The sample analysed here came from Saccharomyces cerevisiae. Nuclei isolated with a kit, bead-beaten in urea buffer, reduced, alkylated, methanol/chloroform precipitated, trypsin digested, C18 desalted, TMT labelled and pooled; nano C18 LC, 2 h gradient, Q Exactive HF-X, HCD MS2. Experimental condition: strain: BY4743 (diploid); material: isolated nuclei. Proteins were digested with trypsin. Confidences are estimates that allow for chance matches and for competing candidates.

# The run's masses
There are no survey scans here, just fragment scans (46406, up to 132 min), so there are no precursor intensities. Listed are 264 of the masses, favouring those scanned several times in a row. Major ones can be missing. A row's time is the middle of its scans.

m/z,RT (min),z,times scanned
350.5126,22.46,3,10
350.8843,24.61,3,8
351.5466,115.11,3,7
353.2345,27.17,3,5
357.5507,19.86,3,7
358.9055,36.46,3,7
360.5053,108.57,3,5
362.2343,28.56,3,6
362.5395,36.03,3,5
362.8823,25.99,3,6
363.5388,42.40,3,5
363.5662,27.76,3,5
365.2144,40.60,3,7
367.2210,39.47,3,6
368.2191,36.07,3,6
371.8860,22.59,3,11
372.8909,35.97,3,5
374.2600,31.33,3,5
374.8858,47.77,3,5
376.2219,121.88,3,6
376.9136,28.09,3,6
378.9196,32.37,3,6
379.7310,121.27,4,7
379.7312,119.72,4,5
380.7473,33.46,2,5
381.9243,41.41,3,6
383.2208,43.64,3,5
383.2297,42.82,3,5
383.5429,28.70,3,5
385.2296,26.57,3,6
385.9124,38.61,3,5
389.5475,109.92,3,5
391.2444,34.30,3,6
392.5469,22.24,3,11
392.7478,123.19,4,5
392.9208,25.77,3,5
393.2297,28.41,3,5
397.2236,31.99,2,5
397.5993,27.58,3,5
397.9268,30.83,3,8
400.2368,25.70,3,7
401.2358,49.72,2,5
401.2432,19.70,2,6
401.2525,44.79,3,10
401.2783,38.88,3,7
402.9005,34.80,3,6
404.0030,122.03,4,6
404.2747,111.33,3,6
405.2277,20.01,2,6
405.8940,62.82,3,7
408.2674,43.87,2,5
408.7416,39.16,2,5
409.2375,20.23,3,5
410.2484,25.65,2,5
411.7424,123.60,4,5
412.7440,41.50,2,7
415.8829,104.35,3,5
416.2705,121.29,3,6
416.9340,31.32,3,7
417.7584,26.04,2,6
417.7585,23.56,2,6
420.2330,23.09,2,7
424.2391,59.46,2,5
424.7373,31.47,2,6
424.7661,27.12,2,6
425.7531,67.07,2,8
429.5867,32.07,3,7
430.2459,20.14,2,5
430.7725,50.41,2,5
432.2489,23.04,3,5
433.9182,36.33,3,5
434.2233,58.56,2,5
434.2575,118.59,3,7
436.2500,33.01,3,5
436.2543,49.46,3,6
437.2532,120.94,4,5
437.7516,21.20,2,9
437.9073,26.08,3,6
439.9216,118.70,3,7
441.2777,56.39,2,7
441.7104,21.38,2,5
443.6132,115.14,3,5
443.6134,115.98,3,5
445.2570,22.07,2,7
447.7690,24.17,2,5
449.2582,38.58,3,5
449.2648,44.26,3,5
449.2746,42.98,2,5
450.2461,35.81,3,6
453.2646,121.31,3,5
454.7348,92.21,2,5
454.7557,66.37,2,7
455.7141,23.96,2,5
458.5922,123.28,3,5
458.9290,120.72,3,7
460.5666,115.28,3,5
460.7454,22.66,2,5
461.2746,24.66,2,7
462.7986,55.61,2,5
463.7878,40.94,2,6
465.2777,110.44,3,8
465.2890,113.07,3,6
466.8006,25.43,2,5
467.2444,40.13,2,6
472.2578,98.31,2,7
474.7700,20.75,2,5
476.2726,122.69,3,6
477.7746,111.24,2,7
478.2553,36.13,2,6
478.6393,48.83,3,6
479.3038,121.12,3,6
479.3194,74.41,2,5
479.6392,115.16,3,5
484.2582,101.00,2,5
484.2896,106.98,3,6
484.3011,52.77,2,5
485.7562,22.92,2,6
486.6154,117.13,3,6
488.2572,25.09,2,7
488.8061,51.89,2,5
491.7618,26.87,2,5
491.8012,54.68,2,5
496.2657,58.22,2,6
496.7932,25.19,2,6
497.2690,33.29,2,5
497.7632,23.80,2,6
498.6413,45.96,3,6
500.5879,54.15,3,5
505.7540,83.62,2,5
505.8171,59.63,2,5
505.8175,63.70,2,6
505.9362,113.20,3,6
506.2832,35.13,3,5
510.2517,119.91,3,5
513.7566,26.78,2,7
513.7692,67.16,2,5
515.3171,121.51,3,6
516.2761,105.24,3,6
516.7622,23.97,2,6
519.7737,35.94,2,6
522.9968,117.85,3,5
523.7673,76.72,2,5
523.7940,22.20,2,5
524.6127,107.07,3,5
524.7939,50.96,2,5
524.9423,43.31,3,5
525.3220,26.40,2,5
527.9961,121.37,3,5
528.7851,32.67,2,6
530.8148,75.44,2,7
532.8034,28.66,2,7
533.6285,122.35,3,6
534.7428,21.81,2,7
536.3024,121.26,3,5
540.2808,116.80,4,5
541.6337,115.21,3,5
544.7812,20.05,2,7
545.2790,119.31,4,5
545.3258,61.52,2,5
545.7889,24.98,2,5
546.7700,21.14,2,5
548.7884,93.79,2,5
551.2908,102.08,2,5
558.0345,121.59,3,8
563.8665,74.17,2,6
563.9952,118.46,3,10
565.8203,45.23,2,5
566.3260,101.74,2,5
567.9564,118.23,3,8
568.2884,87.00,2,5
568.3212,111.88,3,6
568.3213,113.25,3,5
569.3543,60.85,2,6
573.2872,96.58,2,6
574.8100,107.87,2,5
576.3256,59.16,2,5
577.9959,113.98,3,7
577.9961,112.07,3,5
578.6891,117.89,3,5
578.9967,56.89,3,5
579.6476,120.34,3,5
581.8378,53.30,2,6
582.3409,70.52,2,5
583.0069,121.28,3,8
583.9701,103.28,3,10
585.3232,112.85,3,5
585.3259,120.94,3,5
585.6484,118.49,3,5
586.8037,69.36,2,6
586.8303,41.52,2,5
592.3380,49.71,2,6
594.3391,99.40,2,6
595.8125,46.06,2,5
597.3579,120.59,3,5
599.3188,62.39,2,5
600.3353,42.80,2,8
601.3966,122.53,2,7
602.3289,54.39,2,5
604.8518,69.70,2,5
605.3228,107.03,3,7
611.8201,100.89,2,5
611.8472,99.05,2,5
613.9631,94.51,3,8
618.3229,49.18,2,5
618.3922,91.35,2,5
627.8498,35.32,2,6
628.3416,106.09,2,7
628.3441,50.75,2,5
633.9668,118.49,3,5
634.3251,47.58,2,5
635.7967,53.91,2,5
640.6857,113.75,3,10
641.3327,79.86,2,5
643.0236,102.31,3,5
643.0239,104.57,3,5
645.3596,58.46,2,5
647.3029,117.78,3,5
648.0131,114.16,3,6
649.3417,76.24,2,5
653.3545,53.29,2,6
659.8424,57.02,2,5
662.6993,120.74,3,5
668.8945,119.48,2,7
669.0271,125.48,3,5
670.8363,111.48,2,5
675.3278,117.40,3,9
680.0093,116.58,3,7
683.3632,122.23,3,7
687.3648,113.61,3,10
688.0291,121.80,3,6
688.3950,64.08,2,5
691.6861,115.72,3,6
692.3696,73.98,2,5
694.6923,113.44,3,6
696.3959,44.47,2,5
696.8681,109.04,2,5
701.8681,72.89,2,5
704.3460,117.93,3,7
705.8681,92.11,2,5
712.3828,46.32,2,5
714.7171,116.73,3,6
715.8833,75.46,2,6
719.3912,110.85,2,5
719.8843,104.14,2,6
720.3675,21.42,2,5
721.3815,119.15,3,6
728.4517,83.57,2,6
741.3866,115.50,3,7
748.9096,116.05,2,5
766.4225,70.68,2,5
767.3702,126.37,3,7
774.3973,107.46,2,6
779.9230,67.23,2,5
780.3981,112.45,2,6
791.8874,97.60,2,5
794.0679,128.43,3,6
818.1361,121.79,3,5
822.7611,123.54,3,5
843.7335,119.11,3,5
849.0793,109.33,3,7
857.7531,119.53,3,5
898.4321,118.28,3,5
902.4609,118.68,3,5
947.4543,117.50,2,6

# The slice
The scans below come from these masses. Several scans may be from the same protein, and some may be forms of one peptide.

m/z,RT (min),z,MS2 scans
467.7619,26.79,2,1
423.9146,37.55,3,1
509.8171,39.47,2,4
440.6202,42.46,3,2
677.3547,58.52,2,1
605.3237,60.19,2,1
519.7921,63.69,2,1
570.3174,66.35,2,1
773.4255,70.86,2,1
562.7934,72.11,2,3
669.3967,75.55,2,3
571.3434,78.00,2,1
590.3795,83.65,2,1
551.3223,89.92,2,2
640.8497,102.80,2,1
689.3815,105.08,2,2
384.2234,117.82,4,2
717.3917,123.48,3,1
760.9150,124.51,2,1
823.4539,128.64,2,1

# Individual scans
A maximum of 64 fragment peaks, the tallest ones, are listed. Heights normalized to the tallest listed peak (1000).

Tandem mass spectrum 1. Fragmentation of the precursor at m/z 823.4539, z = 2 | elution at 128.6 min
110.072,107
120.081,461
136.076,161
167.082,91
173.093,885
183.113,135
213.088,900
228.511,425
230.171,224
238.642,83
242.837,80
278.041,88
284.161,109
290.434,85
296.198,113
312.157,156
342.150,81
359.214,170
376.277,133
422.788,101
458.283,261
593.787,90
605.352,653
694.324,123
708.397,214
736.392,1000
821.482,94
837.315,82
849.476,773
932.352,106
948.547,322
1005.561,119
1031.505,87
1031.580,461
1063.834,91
Annotation: 173.093 (y2 +PG), 359.214 (b1 +[TMT6plex]-E), 458.283 (b2 +V), 605.352 (b3 +F), 736.392 (b4 +M), 849.476 (b5 +L), 948.547 (b6 +V), 1031.580 (b7-H2O), 708.397 (a4), 821.482 (a5), 213.088 (internal-PD), 312.157 (internal-PDV), 120.081 (F immonium), 230.171 (intact tag)
Rank 1: [TMT6plex]-EVFMLVTLPDVPG (0.99)
Source protein: Threonine dehydratase, mitochondrial (ILV1, P00927)

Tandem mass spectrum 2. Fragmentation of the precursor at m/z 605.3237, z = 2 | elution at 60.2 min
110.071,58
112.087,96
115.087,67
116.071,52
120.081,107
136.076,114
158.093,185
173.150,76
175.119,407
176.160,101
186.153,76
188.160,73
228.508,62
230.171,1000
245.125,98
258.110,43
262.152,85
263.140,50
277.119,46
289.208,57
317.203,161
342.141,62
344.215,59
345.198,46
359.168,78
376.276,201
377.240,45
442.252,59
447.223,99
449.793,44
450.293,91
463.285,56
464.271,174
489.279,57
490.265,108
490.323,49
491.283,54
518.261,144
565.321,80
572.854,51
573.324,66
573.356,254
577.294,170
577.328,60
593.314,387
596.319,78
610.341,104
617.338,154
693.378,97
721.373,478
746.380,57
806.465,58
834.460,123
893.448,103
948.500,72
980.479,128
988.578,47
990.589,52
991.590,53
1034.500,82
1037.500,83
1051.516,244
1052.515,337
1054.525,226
Annotation: 175.119 (y1 +R), 262.152 (y2 +S), 489.279 (y4 +LN), 617.338 (y5 +Q), 746.380 (y6 +E), 893.448 (y7 +F), 447.223 (y7++), 317.203 (b1 +[TMT6plex]-S), 464.271 (b2 +F), 593.314 (b3 +E), 721.373 (b4 +Q), 834.460 (b5 +L), 948.500 (b6 +N), 158.093 (y1-NH3), 245.125 (y2-NH3), 359.168 (y3-NH3), 289.208 (a1), 565.321 (a3), 693.378 (a4), 806.465 (a5), 596.319 (prec-H2O++), 518.261 (internal-FEQL), 112.087 (R-NH3 immonium), 120.081 (F immonium), 230.171 (intact tag)
Rank 1: [TMT6plex]-SFEQLNSR (0.99)
Source protein: Ubiquitin carboxyl-terminal hydrolase RPN11 (RPN11, P43588)

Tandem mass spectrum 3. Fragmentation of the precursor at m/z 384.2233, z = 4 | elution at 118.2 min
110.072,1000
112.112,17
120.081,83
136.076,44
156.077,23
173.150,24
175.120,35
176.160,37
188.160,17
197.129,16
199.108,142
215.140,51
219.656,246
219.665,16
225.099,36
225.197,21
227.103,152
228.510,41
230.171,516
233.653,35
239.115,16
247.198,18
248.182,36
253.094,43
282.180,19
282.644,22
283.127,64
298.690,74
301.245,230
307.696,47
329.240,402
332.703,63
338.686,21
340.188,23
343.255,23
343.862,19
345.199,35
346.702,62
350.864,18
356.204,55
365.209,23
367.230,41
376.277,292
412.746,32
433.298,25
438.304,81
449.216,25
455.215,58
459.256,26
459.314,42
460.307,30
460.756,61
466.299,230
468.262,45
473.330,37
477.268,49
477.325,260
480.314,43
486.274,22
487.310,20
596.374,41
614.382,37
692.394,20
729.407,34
Annotation: 376.277 (y1 +K[TMT6plex]), 477.325 (y2 +T), 614.382 (y3 +H), 307.696 (y3++), 729.407 (y4 +D), 365.209 (y4++), 486.274 (y6++ +EI), 329.240 (b1 +[TMT6plex]-V), 466.299 (b2 +H), 233.653 (b2++), 282.180 (b3++ +P), 692.394 (b4 +E), 346.702 (b4++), 460.756 (b6++ +ID), 459.314 (y2-H2O), 596.374 (y3-H2O), 298.690 (y3-H2O++), 356.204 (y4-H2O++), 412.746 (y5-H2O++), 477.268 (y6-H2O++), 301.245 (a1), 438.304 (a2), 199.108 (internal-PE-CO), 225.099 (internal-DH-CO), 227.103 (internal-PE), 239.115 (internal-HT), 253.094 (internal-DH), 340.188 (internal-PEI), 455.215 (internal-PEID), 110.072 (H immonium), 230.171 (intact tag)
Rank 1: [TMT6plex]-VHPEIDHTK[TMT6plex] (0.99)
Source protein: Threonine dehydratase, mitochondrial (ILV1, P00927)

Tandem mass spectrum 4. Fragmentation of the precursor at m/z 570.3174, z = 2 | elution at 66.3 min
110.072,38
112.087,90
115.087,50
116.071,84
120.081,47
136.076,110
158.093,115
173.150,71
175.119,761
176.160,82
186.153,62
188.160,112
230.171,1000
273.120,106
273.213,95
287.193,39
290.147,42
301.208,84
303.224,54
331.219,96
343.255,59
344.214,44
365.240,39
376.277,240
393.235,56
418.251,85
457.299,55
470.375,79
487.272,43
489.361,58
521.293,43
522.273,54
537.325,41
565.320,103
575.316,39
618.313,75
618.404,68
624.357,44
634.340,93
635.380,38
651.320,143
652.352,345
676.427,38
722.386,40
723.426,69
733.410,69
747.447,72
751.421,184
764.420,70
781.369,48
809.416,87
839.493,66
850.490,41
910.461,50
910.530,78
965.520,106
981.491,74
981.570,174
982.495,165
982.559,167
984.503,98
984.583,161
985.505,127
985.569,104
Annotation: 175.119 (y1 +R), 290.147 (y2 +D), 575.316 (y5 +SVV), 722.386 (y6 +F), 809.416 (y7 +S), 331.219 (b1 +[TMT6plex]-T), 418.251 (b2 +S), 565.320 (b3 +F), 652.352 (b4 +S), 751.421 (b5 +V), 850.490 (b6 +V), 965.520 (b7 +D), 158.093 (y1-NH3), 273.120 (y2-NH3), 634.340 (b4-H2O), 733.410 (b5-H2O), 303.224 (a1), 537.325 (a3), 624.357 (a4), 723.426 (a5), 112.087 (R-NH3 immonium), 120.081 (F immonium), 230.171 (intact tag)
Rank 1: [TMT6plex]-TSFSVVDR (0.99)
Source protein: Threonine dehydratase, mitochondrial (ILV1, P00927)

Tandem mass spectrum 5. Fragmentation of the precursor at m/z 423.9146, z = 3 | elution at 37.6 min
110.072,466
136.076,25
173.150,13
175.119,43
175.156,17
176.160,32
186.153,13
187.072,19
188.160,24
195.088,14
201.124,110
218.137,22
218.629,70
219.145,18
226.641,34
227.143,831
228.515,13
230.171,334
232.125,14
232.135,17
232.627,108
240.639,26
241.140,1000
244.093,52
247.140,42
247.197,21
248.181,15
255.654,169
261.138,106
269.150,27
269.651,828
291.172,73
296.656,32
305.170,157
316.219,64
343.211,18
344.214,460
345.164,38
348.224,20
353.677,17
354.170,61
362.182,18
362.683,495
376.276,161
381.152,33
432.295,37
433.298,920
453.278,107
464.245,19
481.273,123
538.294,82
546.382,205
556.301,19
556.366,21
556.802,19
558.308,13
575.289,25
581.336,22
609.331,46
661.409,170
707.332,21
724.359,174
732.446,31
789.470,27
Annotation: 376.276 (y1 +K[TMT6plex]), 433.298 (y2 +G), 546.382 (y3 +I), 661.409 (y4 +D), 732.446 (y5 +A), 789.470 (y6 +G), 344.214 (b1 +[TMT6plex]-N), 481.273 (b2 +H), 241.140 (b2++), 538.294 (b3 +G), 269.651 (b3++), 609.331 (b4 +A), 305.170 (b4++), 724.359 (b5 +D), 362.683 (b5++), 464.245 (b2-NH3), 232.135 (b2-H2O++), 232.627 (b2-NH3++), 261.138 (b3-NH3++), 296.656 (b4-NH3++), 707.332 (b5-NH3), 353.677 (b5-H2O++), 354.170 (b5-NH3++), 316.219 (a1), 453.278 (a2), 581.336 (a4), 187.072 (internal-AD), 195.088 (internal-HG), 244.093 (internal-GAD), 381.152 (internal-HGAD), 110.072 (H immonium), 230.171 (intact tag)
Rank 1: [TMT6plex]-NHGADIGK[TMT6plex] (0.99)
Source protein: Threonine dehydratase, mitochondrial (ILV1, P00927)

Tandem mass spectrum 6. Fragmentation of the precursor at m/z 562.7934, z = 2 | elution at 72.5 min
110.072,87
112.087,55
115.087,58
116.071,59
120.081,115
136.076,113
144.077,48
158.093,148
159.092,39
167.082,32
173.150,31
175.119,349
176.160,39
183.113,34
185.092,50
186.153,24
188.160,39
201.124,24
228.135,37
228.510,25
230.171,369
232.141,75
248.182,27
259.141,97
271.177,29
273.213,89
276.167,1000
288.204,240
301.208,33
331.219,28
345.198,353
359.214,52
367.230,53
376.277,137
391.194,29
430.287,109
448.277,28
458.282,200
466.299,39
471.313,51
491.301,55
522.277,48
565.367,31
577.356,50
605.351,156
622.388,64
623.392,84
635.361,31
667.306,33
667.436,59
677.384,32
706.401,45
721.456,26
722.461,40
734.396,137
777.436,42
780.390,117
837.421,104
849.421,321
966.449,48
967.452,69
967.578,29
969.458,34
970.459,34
Annotation: 175.119 (y1 +R), 276.167 (y2 +T), 391.194 (y3 +D), 667.306 (y5 +FE), 780.390 (y6 +I), 345.198 (b1 +[TMT6plex]-D), 458.282 (b2 +I), 605.351 (b3 +F), 734.396 (b4 +E), 849.421 (b5 +D), 158.093 (y1-NH3), 259.141 (y2-NH3), 430.287 (a2), 577.356 (a3), 706.401 (a4), 112.087 (R-NH3 immonium), 120.081 (F immonium), 230.171 (intact tag)
Rank 1: [TMT6plex]-DIFEDTR (0.98)
Source protein: Threonine dehydratase, mitochondrial (ILV1, P00927)

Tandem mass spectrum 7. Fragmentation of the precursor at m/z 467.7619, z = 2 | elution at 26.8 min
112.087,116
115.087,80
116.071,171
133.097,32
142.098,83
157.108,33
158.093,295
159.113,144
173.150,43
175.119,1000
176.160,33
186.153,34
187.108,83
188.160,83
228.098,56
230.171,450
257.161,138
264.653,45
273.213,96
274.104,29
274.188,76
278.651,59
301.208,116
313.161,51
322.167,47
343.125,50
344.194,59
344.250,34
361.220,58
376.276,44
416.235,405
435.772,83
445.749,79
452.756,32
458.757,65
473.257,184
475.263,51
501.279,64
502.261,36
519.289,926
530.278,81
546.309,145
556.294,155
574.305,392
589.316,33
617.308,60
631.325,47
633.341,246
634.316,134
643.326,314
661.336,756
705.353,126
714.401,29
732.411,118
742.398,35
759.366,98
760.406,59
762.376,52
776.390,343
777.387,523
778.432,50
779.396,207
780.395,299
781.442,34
Annotation: 175.119 (y1 +R), 274.188 (y2 +V), 361.220 (y3 +S), 519.289 (y5 +GT), 634.316 (y6 +D), 301.208 (b1 +[TMT6plex]-A), 416.235 (b2 +D), 473.257 (b3 +G), 574.305 (b4 +T), 661.336 (b5 +S), 760.406 (b6 +V), 157.108 (y1-H2O), 158.093 (y1-NH3), 257.161 (y2-NH3), 344.194 (y3-NH3), 501.279 (y5-H2O), 502.261 (y5-NH3), 556.294 (b4-H2O), 643.326 (b5-H2O), 742.398 (b6-H2O), 273.213 (a1), 546.309 (a4), 633.341 (a5), 732.411 (a6), 458.757 (prec-H2O++), 159.113 (internal-SV-CO), 187.108 (internal-SV), 274.104 (internal-DGT), 112.087 (R-NH3 immonium), 230.171 (intact tag)
Rank 1: [TMT6plex]-ADGTSVR (0.99)
Source protein: Threonine dehydratase, mitochondrial (ILV1, P00927)

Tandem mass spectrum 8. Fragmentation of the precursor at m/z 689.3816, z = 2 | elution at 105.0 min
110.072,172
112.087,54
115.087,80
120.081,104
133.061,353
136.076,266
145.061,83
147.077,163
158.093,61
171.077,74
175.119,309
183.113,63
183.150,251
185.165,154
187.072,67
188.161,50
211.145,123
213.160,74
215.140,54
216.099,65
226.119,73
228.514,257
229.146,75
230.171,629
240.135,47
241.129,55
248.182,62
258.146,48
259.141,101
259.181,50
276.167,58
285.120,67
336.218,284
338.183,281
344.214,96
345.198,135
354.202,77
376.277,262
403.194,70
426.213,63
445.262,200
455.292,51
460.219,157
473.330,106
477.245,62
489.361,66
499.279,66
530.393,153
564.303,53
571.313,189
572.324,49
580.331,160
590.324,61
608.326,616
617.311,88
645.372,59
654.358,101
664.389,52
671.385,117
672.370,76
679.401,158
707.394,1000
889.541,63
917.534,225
Annotation: 133.061 (y1 +N), 344.214 (b1 +[TMT6plex]-N), 445.262 (b2 +T), 608.326 (b3 +Y), 707.394 (b4 +V), 917.534 (b6 +PI), 187.072 (y2-NH3), 580.331 (a3), 679.401 (a4), 889.541 (a6), 216.099 (internal-SGA), 240.135 (internal-LSG-H2O), 258.146 (internal-LSG), 136.076 (Y immonium), 230.171 (intact tag)
Rank 1: [TMT6plex]-NTYVPILSGAN (0.99)
Source protein: Threonine dehydratase, mitochondrial (ILV1, P00927)

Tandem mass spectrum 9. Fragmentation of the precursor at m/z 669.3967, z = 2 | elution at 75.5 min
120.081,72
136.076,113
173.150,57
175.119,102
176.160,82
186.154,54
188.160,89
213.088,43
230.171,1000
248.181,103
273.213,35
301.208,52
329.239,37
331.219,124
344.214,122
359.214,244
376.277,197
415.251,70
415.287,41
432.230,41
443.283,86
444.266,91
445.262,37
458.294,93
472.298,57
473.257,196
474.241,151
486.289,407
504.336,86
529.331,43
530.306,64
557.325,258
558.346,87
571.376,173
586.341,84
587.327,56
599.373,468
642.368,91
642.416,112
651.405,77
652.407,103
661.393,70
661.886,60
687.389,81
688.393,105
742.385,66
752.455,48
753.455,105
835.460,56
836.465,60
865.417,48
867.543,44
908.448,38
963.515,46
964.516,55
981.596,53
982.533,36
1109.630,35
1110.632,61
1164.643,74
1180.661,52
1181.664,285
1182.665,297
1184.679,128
Annotation: 376.277 (y1 +K[TMT6plex]), 504.336 (y2 +Q), 651.405 (y3 +F), 752.455 (y4 +T), 359.214 (b1 +[TMT6plex]-E), 473.257 (b2 +N), 586.341 (b3 +L), 687.389 (b4 +T), 331.219 (a1), 445.262 (a2), 558.346 (a3), 120.081 (F immonium), 230.171 (intact tag)
Rank 1: [TMT6plex]-ENLTFQK[TMT6plex] (0.98)
Source protein: Threonine dehydratase, mitochondrial (ILV1, P00927)

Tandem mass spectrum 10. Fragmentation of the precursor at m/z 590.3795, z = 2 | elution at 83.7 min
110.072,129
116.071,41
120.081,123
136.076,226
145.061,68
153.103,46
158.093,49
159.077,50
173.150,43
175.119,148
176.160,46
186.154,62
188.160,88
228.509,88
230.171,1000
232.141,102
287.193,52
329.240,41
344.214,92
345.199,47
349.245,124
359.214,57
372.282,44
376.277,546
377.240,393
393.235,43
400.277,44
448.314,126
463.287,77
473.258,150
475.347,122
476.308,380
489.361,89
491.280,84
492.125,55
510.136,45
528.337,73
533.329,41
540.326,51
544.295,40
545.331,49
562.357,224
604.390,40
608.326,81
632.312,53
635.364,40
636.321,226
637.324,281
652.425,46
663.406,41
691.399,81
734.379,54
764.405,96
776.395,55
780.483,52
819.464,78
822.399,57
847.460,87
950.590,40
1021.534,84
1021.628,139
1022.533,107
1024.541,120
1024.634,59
Annotation: 376.277 (y1 +K[TMT6plex]), 489.361 (y2 +L), 652.425 (y3 +Y), 780.483 (y5 +GA), 287.193 (b1 +[TMT6plex]-G), 400.277 (b2 +I), 528.337 (b4 +GA), 691.399 (b5 +Y), 372.282 (a2), 663.406 (a5), 136.076 (Y immonium), 230.171 (intact tag)
Rank 1: [TMT6plex]-GIGAYLK[TMT6plex] (0.95)
Source protein: Threonine dehydratase, mitochondrial (ILV1, P00927)

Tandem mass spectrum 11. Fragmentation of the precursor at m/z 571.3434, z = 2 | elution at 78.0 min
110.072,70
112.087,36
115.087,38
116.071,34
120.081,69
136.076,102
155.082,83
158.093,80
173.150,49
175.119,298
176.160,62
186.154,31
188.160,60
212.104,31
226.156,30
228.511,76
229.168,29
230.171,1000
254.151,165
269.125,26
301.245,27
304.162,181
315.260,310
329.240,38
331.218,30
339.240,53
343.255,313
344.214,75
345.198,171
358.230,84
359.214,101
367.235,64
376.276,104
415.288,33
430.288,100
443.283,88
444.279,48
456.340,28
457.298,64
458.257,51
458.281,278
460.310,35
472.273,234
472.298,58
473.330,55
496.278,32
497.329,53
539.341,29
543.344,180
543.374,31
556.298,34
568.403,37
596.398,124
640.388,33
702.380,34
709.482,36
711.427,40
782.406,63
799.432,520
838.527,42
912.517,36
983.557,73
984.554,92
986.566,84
Annotation: 175.119 (y1 +R), 304.162 (y2 +E), 702.380 (y6), 799.432 (y7 +P), 343.255 (b1 +[TMT6plex]-I), 497.329 (b3 +PG), 596.398 (b4 +V), 709.482 (b5 +I), 838.527 (b6 +E), 158.093 (y1-NH3), 782.406 (y7-NH3), 315.260 (a1), 568.403 (a4), 254.151 (internal-PGV), 367.235 (internal-PGVI), 496.278 (internal-PGVIE), 112.087 (R-NH3 immonium), 230.171 (intact tag)
Rank 1: [TMT6plex]-IPGVIEER (0.99)
Source protein: Nucleoporin NIC96 (NIC96, P34077)

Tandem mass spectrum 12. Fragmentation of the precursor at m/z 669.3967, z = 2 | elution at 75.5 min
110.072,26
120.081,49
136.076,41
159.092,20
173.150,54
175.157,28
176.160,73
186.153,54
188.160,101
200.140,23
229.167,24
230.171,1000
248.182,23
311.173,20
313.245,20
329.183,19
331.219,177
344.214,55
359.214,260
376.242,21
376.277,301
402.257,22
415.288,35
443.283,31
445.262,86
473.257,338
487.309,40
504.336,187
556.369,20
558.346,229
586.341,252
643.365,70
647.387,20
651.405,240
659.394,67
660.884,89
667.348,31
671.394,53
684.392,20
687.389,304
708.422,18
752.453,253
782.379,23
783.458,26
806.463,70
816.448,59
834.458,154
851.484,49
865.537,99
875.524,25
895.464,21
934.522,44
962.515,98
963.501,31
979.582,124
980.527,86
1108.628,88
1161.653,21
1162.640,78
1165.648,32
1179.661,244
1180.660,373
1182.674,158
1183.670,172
The same precursor as scan 9 and at about the same time. Recurring here: that scan's b1, b2, b3, b4, y1, y2, y3 and y4.
Annotation: 376.277 (y1 +K[TMT6plex]), 504.336 (y2 +Q), 651.405 (y3 +F), 752.453 (y4 +T), 865.537 (y5 +L), 979.582 (y6 +N), 359.214 (b1 +[TMT6plex]-E), 473.257 (b2 +N), 586.341 (b3 +L), 687.389 (b4 +T), 834.458 (b5 +F), 962.515 (b6 +Q), 487.309 (y2-NH3), 816.448 (b5-H2O), 331.219 (a1), 445.262 (a2), 558.346 (a3), 659.394 (a4), 806.463 (a5), 934.522 (a6), 660.884 (prec-NH3++), 311.173 (internal-NLT-H2O), 329.183 (internal-NLT), 120.081 (F immonium), 230.171 (intact tag)
Rank 1: [TMT6plex]-ENLTFQK[TMT6plex] (0.99)
Source protein: Threonine dehydratase, mitochondrial (ILV1, P00927)

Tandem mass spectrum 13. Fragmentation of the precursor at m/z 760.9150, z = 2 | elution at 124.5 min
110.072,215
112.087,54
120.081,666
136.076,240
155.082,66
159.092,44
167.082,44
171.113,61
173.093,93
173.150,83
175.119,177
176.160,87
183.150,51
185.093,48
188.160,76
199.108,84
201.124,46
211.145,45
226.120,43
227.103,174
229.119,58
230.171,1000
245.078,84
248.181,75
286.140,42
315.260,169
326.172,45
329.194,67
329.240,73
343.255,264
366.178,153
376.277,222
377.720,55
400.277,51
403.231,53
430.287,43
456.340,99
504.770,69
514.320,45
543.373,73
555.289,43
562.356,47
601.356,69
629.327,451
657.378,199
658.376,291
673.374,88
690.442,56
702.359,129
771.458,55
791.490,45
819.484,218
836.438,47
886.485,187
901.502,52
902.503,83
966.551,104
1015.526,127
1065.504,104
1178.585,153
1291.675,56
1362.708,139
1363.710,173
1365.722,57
Annotation: 173.093 (y2 +PG), 329.194 (y3 +R), 555.289 (y5 +PE), 702.359 (y6 +F), 1065.504 (y9 +SFE), 1178.585 (y10 +I), 343.255 (b1 +[TMT6plex]-I), 456.340 (b2 +I), 543.373 (b3 +S), 690.442 (b4 +F), 819.484 (b5 +E), 966.551 (b6 +F), 155.082 (y2-H2O), 315.260 (a1), 791.490 (a5), 112.087 (R-NH3 immonium), 120.081 (F immonium), 230.171 (intact tag)
Rank 1: [TMT6plex]-IISFEFPERPG (0.99)
Source protein: Threonine dehydratase, mitochondrial (ILV1, P00927)

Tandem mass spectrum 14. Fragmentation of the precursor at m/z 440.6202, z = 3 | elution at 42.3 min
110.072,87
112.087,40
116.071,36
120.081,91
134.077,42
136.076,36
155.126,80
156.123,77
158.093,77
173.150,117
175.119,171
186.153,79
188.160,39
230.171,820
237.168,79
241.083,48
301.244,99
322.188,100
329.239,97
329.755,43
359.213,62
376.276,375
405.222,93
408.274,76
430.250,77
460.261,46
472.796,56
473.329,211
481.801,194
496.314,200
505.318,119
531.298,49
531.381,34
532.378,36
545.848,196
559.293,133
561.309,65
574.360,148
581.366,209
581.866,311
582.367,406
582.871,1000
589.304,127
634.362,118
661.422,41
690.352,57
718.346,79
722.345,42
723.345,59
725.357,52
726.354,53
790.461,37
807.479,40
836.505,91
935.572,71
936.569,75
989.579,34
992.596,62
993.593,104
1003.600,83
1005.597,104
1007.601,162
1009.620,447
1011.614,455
Annotation: nothing assigned
Rank 1: unassigned

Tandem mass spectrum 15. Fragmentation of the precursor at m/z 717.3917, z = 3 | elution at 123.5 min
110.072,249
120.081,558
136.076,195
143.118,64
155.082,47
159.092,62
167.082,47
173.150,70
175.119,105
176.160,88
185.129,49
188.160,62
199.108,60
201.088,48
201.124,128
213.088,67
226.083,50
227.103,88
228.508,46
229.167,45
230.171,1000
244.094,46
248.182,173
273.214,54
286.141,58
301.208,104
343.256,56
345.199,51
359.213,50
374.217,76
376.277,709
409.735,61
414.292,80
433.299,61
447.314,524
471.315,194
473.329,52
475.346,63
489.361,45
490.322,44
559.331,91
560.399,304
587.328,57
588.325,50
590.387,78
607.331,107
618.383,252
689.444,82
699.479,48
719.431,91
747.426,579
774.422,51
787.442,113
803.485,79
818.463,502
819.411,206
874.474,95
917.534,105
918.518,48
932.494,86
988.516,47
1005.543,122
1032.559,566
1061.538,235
Annotation: 376.277 (y1 +K[TMT6plex]), 447.314 (y2 +A), 560.399 (y3 +L), 689.444 (y4 +E), 803.485 (y5 +N), 918.518 (y6 +D), 1005.543 (y7 +S), 301.208 (b1 +[TMT6plex]-A), 414.292 (b2 +L), 471.315 (b3 +G), 618.383 (b4 +F), 747.426 (b5 +E), 818.463 (b6 +A), 917.534 (b7 +V), 1032.559 (b8 +D), 988.516 (y7-NH3), 273.214 (a1), 590.387 (a4), 719.431 (a5), 185.129 (internal-LA), 201.088 (internal-EA), 201.124 (internal-IS), 226.083 (internal-NE-H2O), 244.094 (internal-NE), 286.141 (internal-AVD), 120.081 (F immonium), 230.171 (intact tag)
Rank 1: [TMT6plex]-ALGFEAVDISDNELAK[TMT6plex] (0.99)
Source protein: Threonine dehydratase, mitochondrial (ILV1, P00927)

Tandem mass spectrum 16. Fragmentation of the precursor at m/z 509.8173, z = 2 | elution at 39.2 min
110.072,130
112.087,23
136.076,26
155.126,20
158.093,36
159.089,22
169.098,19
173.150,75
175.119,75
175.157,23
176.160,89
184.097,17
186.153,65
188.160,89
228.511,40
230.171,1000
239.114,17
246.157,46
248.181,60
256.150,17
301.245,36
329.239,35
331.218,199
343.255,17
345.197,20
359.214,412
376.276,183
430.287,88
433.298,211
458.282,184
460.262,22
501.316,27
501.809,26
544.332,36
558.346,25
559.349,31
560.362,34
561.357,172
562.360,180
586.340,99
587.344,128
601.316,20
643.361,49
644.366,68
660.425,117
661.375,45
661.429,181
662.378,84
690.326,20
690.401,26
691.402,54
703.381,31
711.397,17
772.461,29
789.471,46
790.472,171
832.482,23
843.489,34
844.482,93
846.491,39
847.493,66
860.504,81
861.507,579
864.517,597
Annotation: nothing assigned
Rank 1: unassigned

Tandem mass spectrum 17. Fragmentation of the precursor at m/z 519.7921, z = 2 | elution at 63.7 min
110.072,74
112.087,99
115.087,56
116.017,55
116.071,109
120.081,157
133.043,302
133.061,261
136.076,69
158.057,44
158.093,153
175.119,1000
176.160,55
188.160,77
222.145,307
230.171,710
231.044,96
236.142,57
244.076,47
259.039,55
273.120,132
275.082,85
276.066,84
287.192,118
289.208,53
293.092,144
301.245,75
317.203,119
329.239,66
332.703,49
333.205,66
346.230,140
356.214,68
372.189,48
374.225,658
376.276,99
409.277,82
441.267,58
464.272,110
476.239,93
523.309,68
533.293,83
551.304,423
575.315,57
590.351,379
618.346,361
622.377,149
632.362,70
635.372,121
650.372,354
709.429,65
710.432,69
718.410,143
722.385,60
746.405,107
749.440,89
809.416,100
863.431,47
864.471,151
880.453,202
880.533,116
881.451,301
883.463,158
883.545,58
Compared with scan 4, the neutral mass is about 101.05 Da lighter. Shared peaks include scan 4's y1, y5 and y6. Moved by the same mass: scan 4's b2 to 317.203 (b1 here), b3 to 464.272 (b2 here), b4 to 551.304 (b3 here), b5 to 650.372 (b4 here), b6 to 749.440 (b5 here).
Annotation: 175.119 (y1 +R), 575.315 (y5), 722.385 (y6 +F), 317.203 (b1 +[TMT6plex]-S), 464.272 (b2 +F), 551.304 (b3 +S), 650.372 (b4 +V), 749.440 (b5 +V), 864.471 (b6 +D), 158.093 (y1-NH3), 273.120 (y2-NH3), 372.189 (y3-NH3), 533.293 (b3-H2O), 632.362 (b4-H2O), 289.208 (a1), 523.309 (a3), 622.377 (a4), 112.087 (R-NH3 immonium), 120.081 (F immonium), 230.171 (intact tag)
Rank 1: [TMT6plex]-SFSVVDR (0.99)
Source protein: Threonine dehydratase, mitochondrial (ILV1, P00927)

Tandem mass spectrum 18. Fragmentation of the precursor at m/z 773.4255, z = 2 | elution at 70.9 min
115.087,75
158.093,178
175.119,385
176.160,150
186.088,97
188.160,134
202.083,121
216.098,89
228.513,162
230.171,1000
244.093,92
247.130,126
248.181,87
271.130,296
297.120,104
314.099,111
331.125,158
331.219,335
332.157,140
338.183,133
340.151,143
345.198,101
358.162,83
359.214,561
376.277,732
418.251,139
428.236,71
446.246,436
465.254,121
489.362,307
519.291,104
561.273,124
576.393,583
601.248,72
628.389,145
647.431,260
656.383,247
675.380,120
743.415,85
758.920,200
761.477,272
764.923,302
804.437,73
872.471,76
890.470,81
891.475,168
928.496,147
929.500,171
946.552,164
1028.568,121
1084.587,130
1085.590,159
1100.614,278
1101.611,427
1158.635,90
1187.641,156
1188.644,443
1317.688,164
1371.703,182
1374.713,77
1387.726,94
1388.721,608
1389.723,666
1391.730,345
Annotation: 175.119 (y1 +R), 519.291 (y5), 675.380 (y7 +GV), 890.470 (y9 +SQ), 1100.614 (y11 +PI), 1187.641 (y12 +S), 359.214 (b1 +[TMT6plex]-E), 446.246 (b2 +S), 656.383 (b4 +PI), 743.415 (b5 +S), 928.496 (b7 +QG), 1084.587 (b9 +VG), 158.093 (y1-NH3), 332.157 (y3-NH3), 428.236 (b2-H2O), 331.219 (a1), 418.251 (a2), 628.389 (a4), 230.171 (intact tag), 929.500 (b7 isotope), 1085.590 (b9 isotope)
Rank 1: [TMT6plex]-ESPISQGVGLSSR (0.99)
Source protein: Threonine dehydratase, mitochondrial (ILV1, P00927)

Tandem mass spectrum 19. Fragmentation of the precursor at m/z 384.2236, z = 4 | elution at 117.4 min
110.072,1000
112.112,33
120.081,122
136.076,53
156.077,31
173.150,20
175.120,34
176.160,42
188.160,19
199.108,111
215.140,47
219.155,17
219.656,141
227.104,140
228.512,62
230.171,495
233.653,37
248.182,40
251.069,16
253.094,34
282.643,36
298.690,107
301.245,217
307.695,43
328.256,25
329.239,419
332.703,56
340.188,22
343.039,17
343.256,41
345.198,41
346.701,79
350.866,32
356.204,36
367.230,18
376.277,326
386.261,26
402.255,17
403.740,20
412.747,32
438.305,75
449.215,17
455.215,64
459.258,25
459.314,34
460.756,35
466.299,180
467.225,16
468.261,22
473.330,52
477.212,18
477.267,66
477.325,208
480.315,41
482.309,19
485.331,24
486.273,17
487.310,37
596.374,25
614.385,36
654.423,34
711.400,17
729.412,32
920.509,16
Same precursor as scan 3. Recurring here: scan 3's b4++, b6++, y1, y2, y3, y3++, y4 and y6++.
Annotation: 376.277 (y1 +K[TMT6plex]), 477.325 (y2 +T), 614.385 (y3 +H), 307.695 (y3++), 729.412 (y4 +D), 486.273 (y6++ +EI), 329.239 (b1 +[TMT6plex]-V), 466.299 (b2 +H), 233.653 (b2++), 346.701 (b4++ +PE), 920.509 (b6 +ID), 460.756 (b6++), 459.314 (y2-H2O), 596.374 (y3-H2O), 298.690 (y3-H2O++), 711.400 (y4-H2O), 356.204 (y4-H2O++), 412.747 (y5-H2O++), 477.267 (y6-H2O++), 301.245 (a1), 438.305 (a2), 199.108 (internal-PE-CO), 227.104 (internal-PE), 253.094 (internal-DH), 340.188 (internal-PEI), 455.215 (internal-PEID), 467.225 (internal-IDHT), 110.072 (H immonium), 230.171 (intact tag)
Rank 1: [TMT6plex]-VHPEIDHTK[TMT6plex] (0.99)
Source protein: Threonine dehydratase, mitochondrial (ILV1, P00927)

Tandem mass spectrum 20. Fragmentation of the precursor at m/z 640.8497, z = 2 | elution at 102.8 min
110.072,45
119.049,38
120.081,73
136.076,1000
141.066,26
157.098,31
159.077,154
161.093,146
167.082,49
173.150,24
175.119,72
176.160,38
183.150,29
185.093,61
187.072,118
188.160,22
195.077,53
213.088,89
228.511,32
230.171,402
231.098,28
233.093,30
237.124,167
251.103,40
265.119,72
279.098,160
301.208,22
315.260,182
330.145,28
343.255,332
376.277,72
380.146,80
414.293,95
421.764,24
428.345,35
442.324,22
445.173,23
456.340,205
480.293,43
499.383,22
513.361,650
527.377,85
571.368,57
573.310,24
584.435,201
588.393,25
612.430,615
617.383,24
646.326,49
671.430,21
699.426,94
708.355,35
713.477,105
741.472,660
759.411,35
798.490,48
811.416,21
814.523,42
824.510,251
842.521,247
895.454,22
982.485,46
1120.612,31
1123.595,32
Annotation: 161.093 (y2 +AA), 343.255 (b1 +[TMT6plex]-I), 456.340 (b2 +I), 513.361 (b3 +G), 612.430 (b4 +V), 741.472 (b5 +E), 842.521 (b6 +T), 1120.612 (b8 +YD), 824.510 (b6-H2O), 315.260 (a1), 428.345 (a2), 584.435 (a4), 713.477 (a5), 814.523 (a6), 157.098 (internal-GV), 159.077 (internal-DA-CO), 187.072 (internal-DA), 213.088 (internal-ET-H2O), 231.098 (internal-ET), 237.124 (internal-TY-CO), 251.103 (internal-YD-CO), 265.119 (internal-TY), 279.098 (internal-YD), 380.146 (internal-TYD), 136.076 (Y immonium), 230.171 (intact tag)
Rank 1: [TMT6plex]-IIGVETYDAA (0.99)
Source protein: Threonine dehydratase, mitochondrial (ILV1, P00927)

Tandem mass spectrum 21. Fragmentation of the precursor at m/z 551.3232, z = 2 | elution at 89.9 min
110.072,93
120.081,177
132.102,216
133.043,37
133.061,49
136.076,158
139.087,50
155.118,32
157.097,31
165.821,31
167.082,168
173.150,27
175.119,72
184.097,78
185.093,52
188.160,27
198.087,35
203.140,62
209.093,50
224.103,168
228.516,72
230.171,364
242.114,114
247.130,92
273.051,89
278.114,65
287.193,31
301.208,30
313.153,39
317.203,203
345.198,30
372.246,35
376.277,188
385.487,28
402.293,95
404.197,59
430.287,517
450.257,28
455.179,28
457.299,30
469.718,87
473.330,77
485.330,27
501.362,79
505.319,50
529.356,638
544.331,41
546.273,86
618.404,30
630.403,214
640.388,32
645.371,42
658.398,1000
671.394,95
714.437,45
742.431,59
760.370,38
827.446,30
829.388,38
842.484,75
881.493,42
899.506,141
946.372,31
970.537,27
Annotation: 132.102 (y1 +L), 203.140 (y2 +A), 317.203 (b1 +[TMT6plex]-S), 430.287 (b2 +I), 529.356 (b3 +V), 658.398 (b4 +E), 842.484 (b6 +PS), 899.506 (b7 +G), 970.537 (b8 +A), 640.388 (b4-H2O), 881.493 (b7-H2O), 402.293 (a2), 501.362 (a3), 630.403 (a4), 157.097 (internal-PS-CO), 167.082 (internal-PS-H2O), 185.093 (internal-PS), 224.103 (internal-PSG-H2O), 242.114 (internal-PSG), 313.153 (internal-PSGA), 230.171 (intact tag)
Rank 1: [TMT6plex]-SIVEPSGAL (0.99)
Source protein: Threonine dehydratase, mitochondrial (ILV1, P00927)

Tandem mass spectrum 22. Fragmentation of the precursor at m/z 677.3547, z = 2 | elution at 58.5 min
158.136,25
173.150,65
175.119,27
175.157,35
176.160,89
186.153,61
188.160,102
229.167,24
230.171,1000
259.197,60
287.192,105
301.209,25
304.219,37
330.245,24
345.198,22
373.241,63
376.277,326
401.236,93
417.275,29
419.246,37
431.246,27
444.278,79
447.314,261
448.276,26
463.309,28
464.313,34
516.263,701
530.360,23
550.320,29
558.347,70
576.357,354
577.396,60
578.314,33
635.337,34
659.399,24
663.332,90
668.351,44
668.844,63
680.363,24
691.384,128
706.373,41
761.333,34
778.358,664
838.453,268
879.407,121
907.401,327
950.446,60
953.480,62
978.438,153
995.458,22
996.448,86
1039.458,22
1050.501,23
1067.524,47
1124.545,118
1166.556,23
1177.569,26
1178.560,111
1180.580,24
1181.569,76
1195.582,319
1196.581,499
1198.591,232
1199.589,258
Annotation: 376.277 (y1 +K[TMT6plex]), 447.314 (y2 +A), 576.357 (y3 +E), 691.384 (y4 +D), 838.453 (y5 +F), 953.480 (y6 +D), 1067.524 (y7 +N), 287.192 (b1 +[TMT6plex]-G), 401.236 (b2 +N), 516.263 (b3 +D), 663.332 (b4 +F), 778.358 (b5 +D), 907.401 (b6 +E), 978.438 (b7 +A), 558.347 (y3-H2O), 1050.501 (y7-NH3), 761.333 (b5-NH3), 259.197 (a1), 373.241 (a2), 635.337 (a4), 879.407 (a6), 950.446 (a7), 668.351 (prec-H2O++), 668.844 (prec-NH3++), 230.171 (intact tag)
Rank 1: [TMT6plex]-GNDFDEAK[TMT6plex] (0.99)
Source protein: Threonine dehydratase, mitochondrial (ILV1, P00927)

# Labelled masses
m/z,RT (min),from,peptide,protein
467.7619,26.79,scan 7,[TMT6plex]-ADGTSVR,ILV1
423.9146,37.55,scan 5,[TMT6plex]-NHGADIGK[TMT6plex],ILV1
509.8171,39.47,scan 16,unassigned,-
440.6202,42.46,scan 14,unassigned,-
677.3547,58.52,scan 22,[TMT6plex]-GNDFDEAK[TMT6plex],ILV1
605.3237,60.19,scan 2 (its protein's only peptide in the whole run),[TMT6plex]-SFEQLNSR,RPN11 (rests on one peptide)
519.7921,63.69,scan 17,[TMT6plex]-SFSVVDR,ILV1
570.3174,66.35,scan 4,[TMT6plex]-TSFSVVDR,ILV1
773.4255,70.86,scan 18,[TMT6plex]-ESPISQGVGLSSR,ILV1
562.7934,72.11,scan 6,[TMT6plex]-DIFEDTR,ILV1
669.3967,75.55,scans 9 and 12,[TMT6plex]-ENLTFQK[TMT6plex],ILV1
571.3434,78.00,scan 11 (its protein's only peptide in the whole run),[TMT6plex]-IPGVIEER,NIC96 (rests on one peptide)
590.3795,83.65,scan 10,[TMT6plex]-GIGAYLK[TMT6plex],ILV1
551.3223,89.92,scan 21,[TMT6plex]-SIVEPSGAL,ILV1
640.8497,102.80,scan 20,[TMT6plex]-IIGVETYDAA,ILV1
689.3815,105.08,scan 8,[TMT6plex]-NTYVPILSGAN,ILV1
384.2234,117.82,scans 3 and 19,[TMT6plex]-VHPEIDHTK[TMT6plex],ILV1
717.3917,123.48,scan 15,[TMT6plex]-ALGFEAVDISDNELAK[TMT6plex],ILV1
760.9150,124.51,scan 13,[TMT6plex]-IISFEFPERPG,ILV1
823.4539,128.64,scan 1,[TMT6plex]-EVFMLVTLPDVPG,ILV1

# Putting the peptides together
- Scans 1, 3, 4, 5, 6, 7, 8, 9, 10, 12, 13, 15, 17, 18, 19, 20, 21 and 22: 16 peptides of Threonine dehydratase, mitochondrial (ILV1, P00927). These scans cover residues 78-90, 179-186, 245-251, 259-268, 289-295, 326-341, 353-372, 392-404, 443-450, 463-478, 496-506, 528-535 and 546-552 of its 576 residues.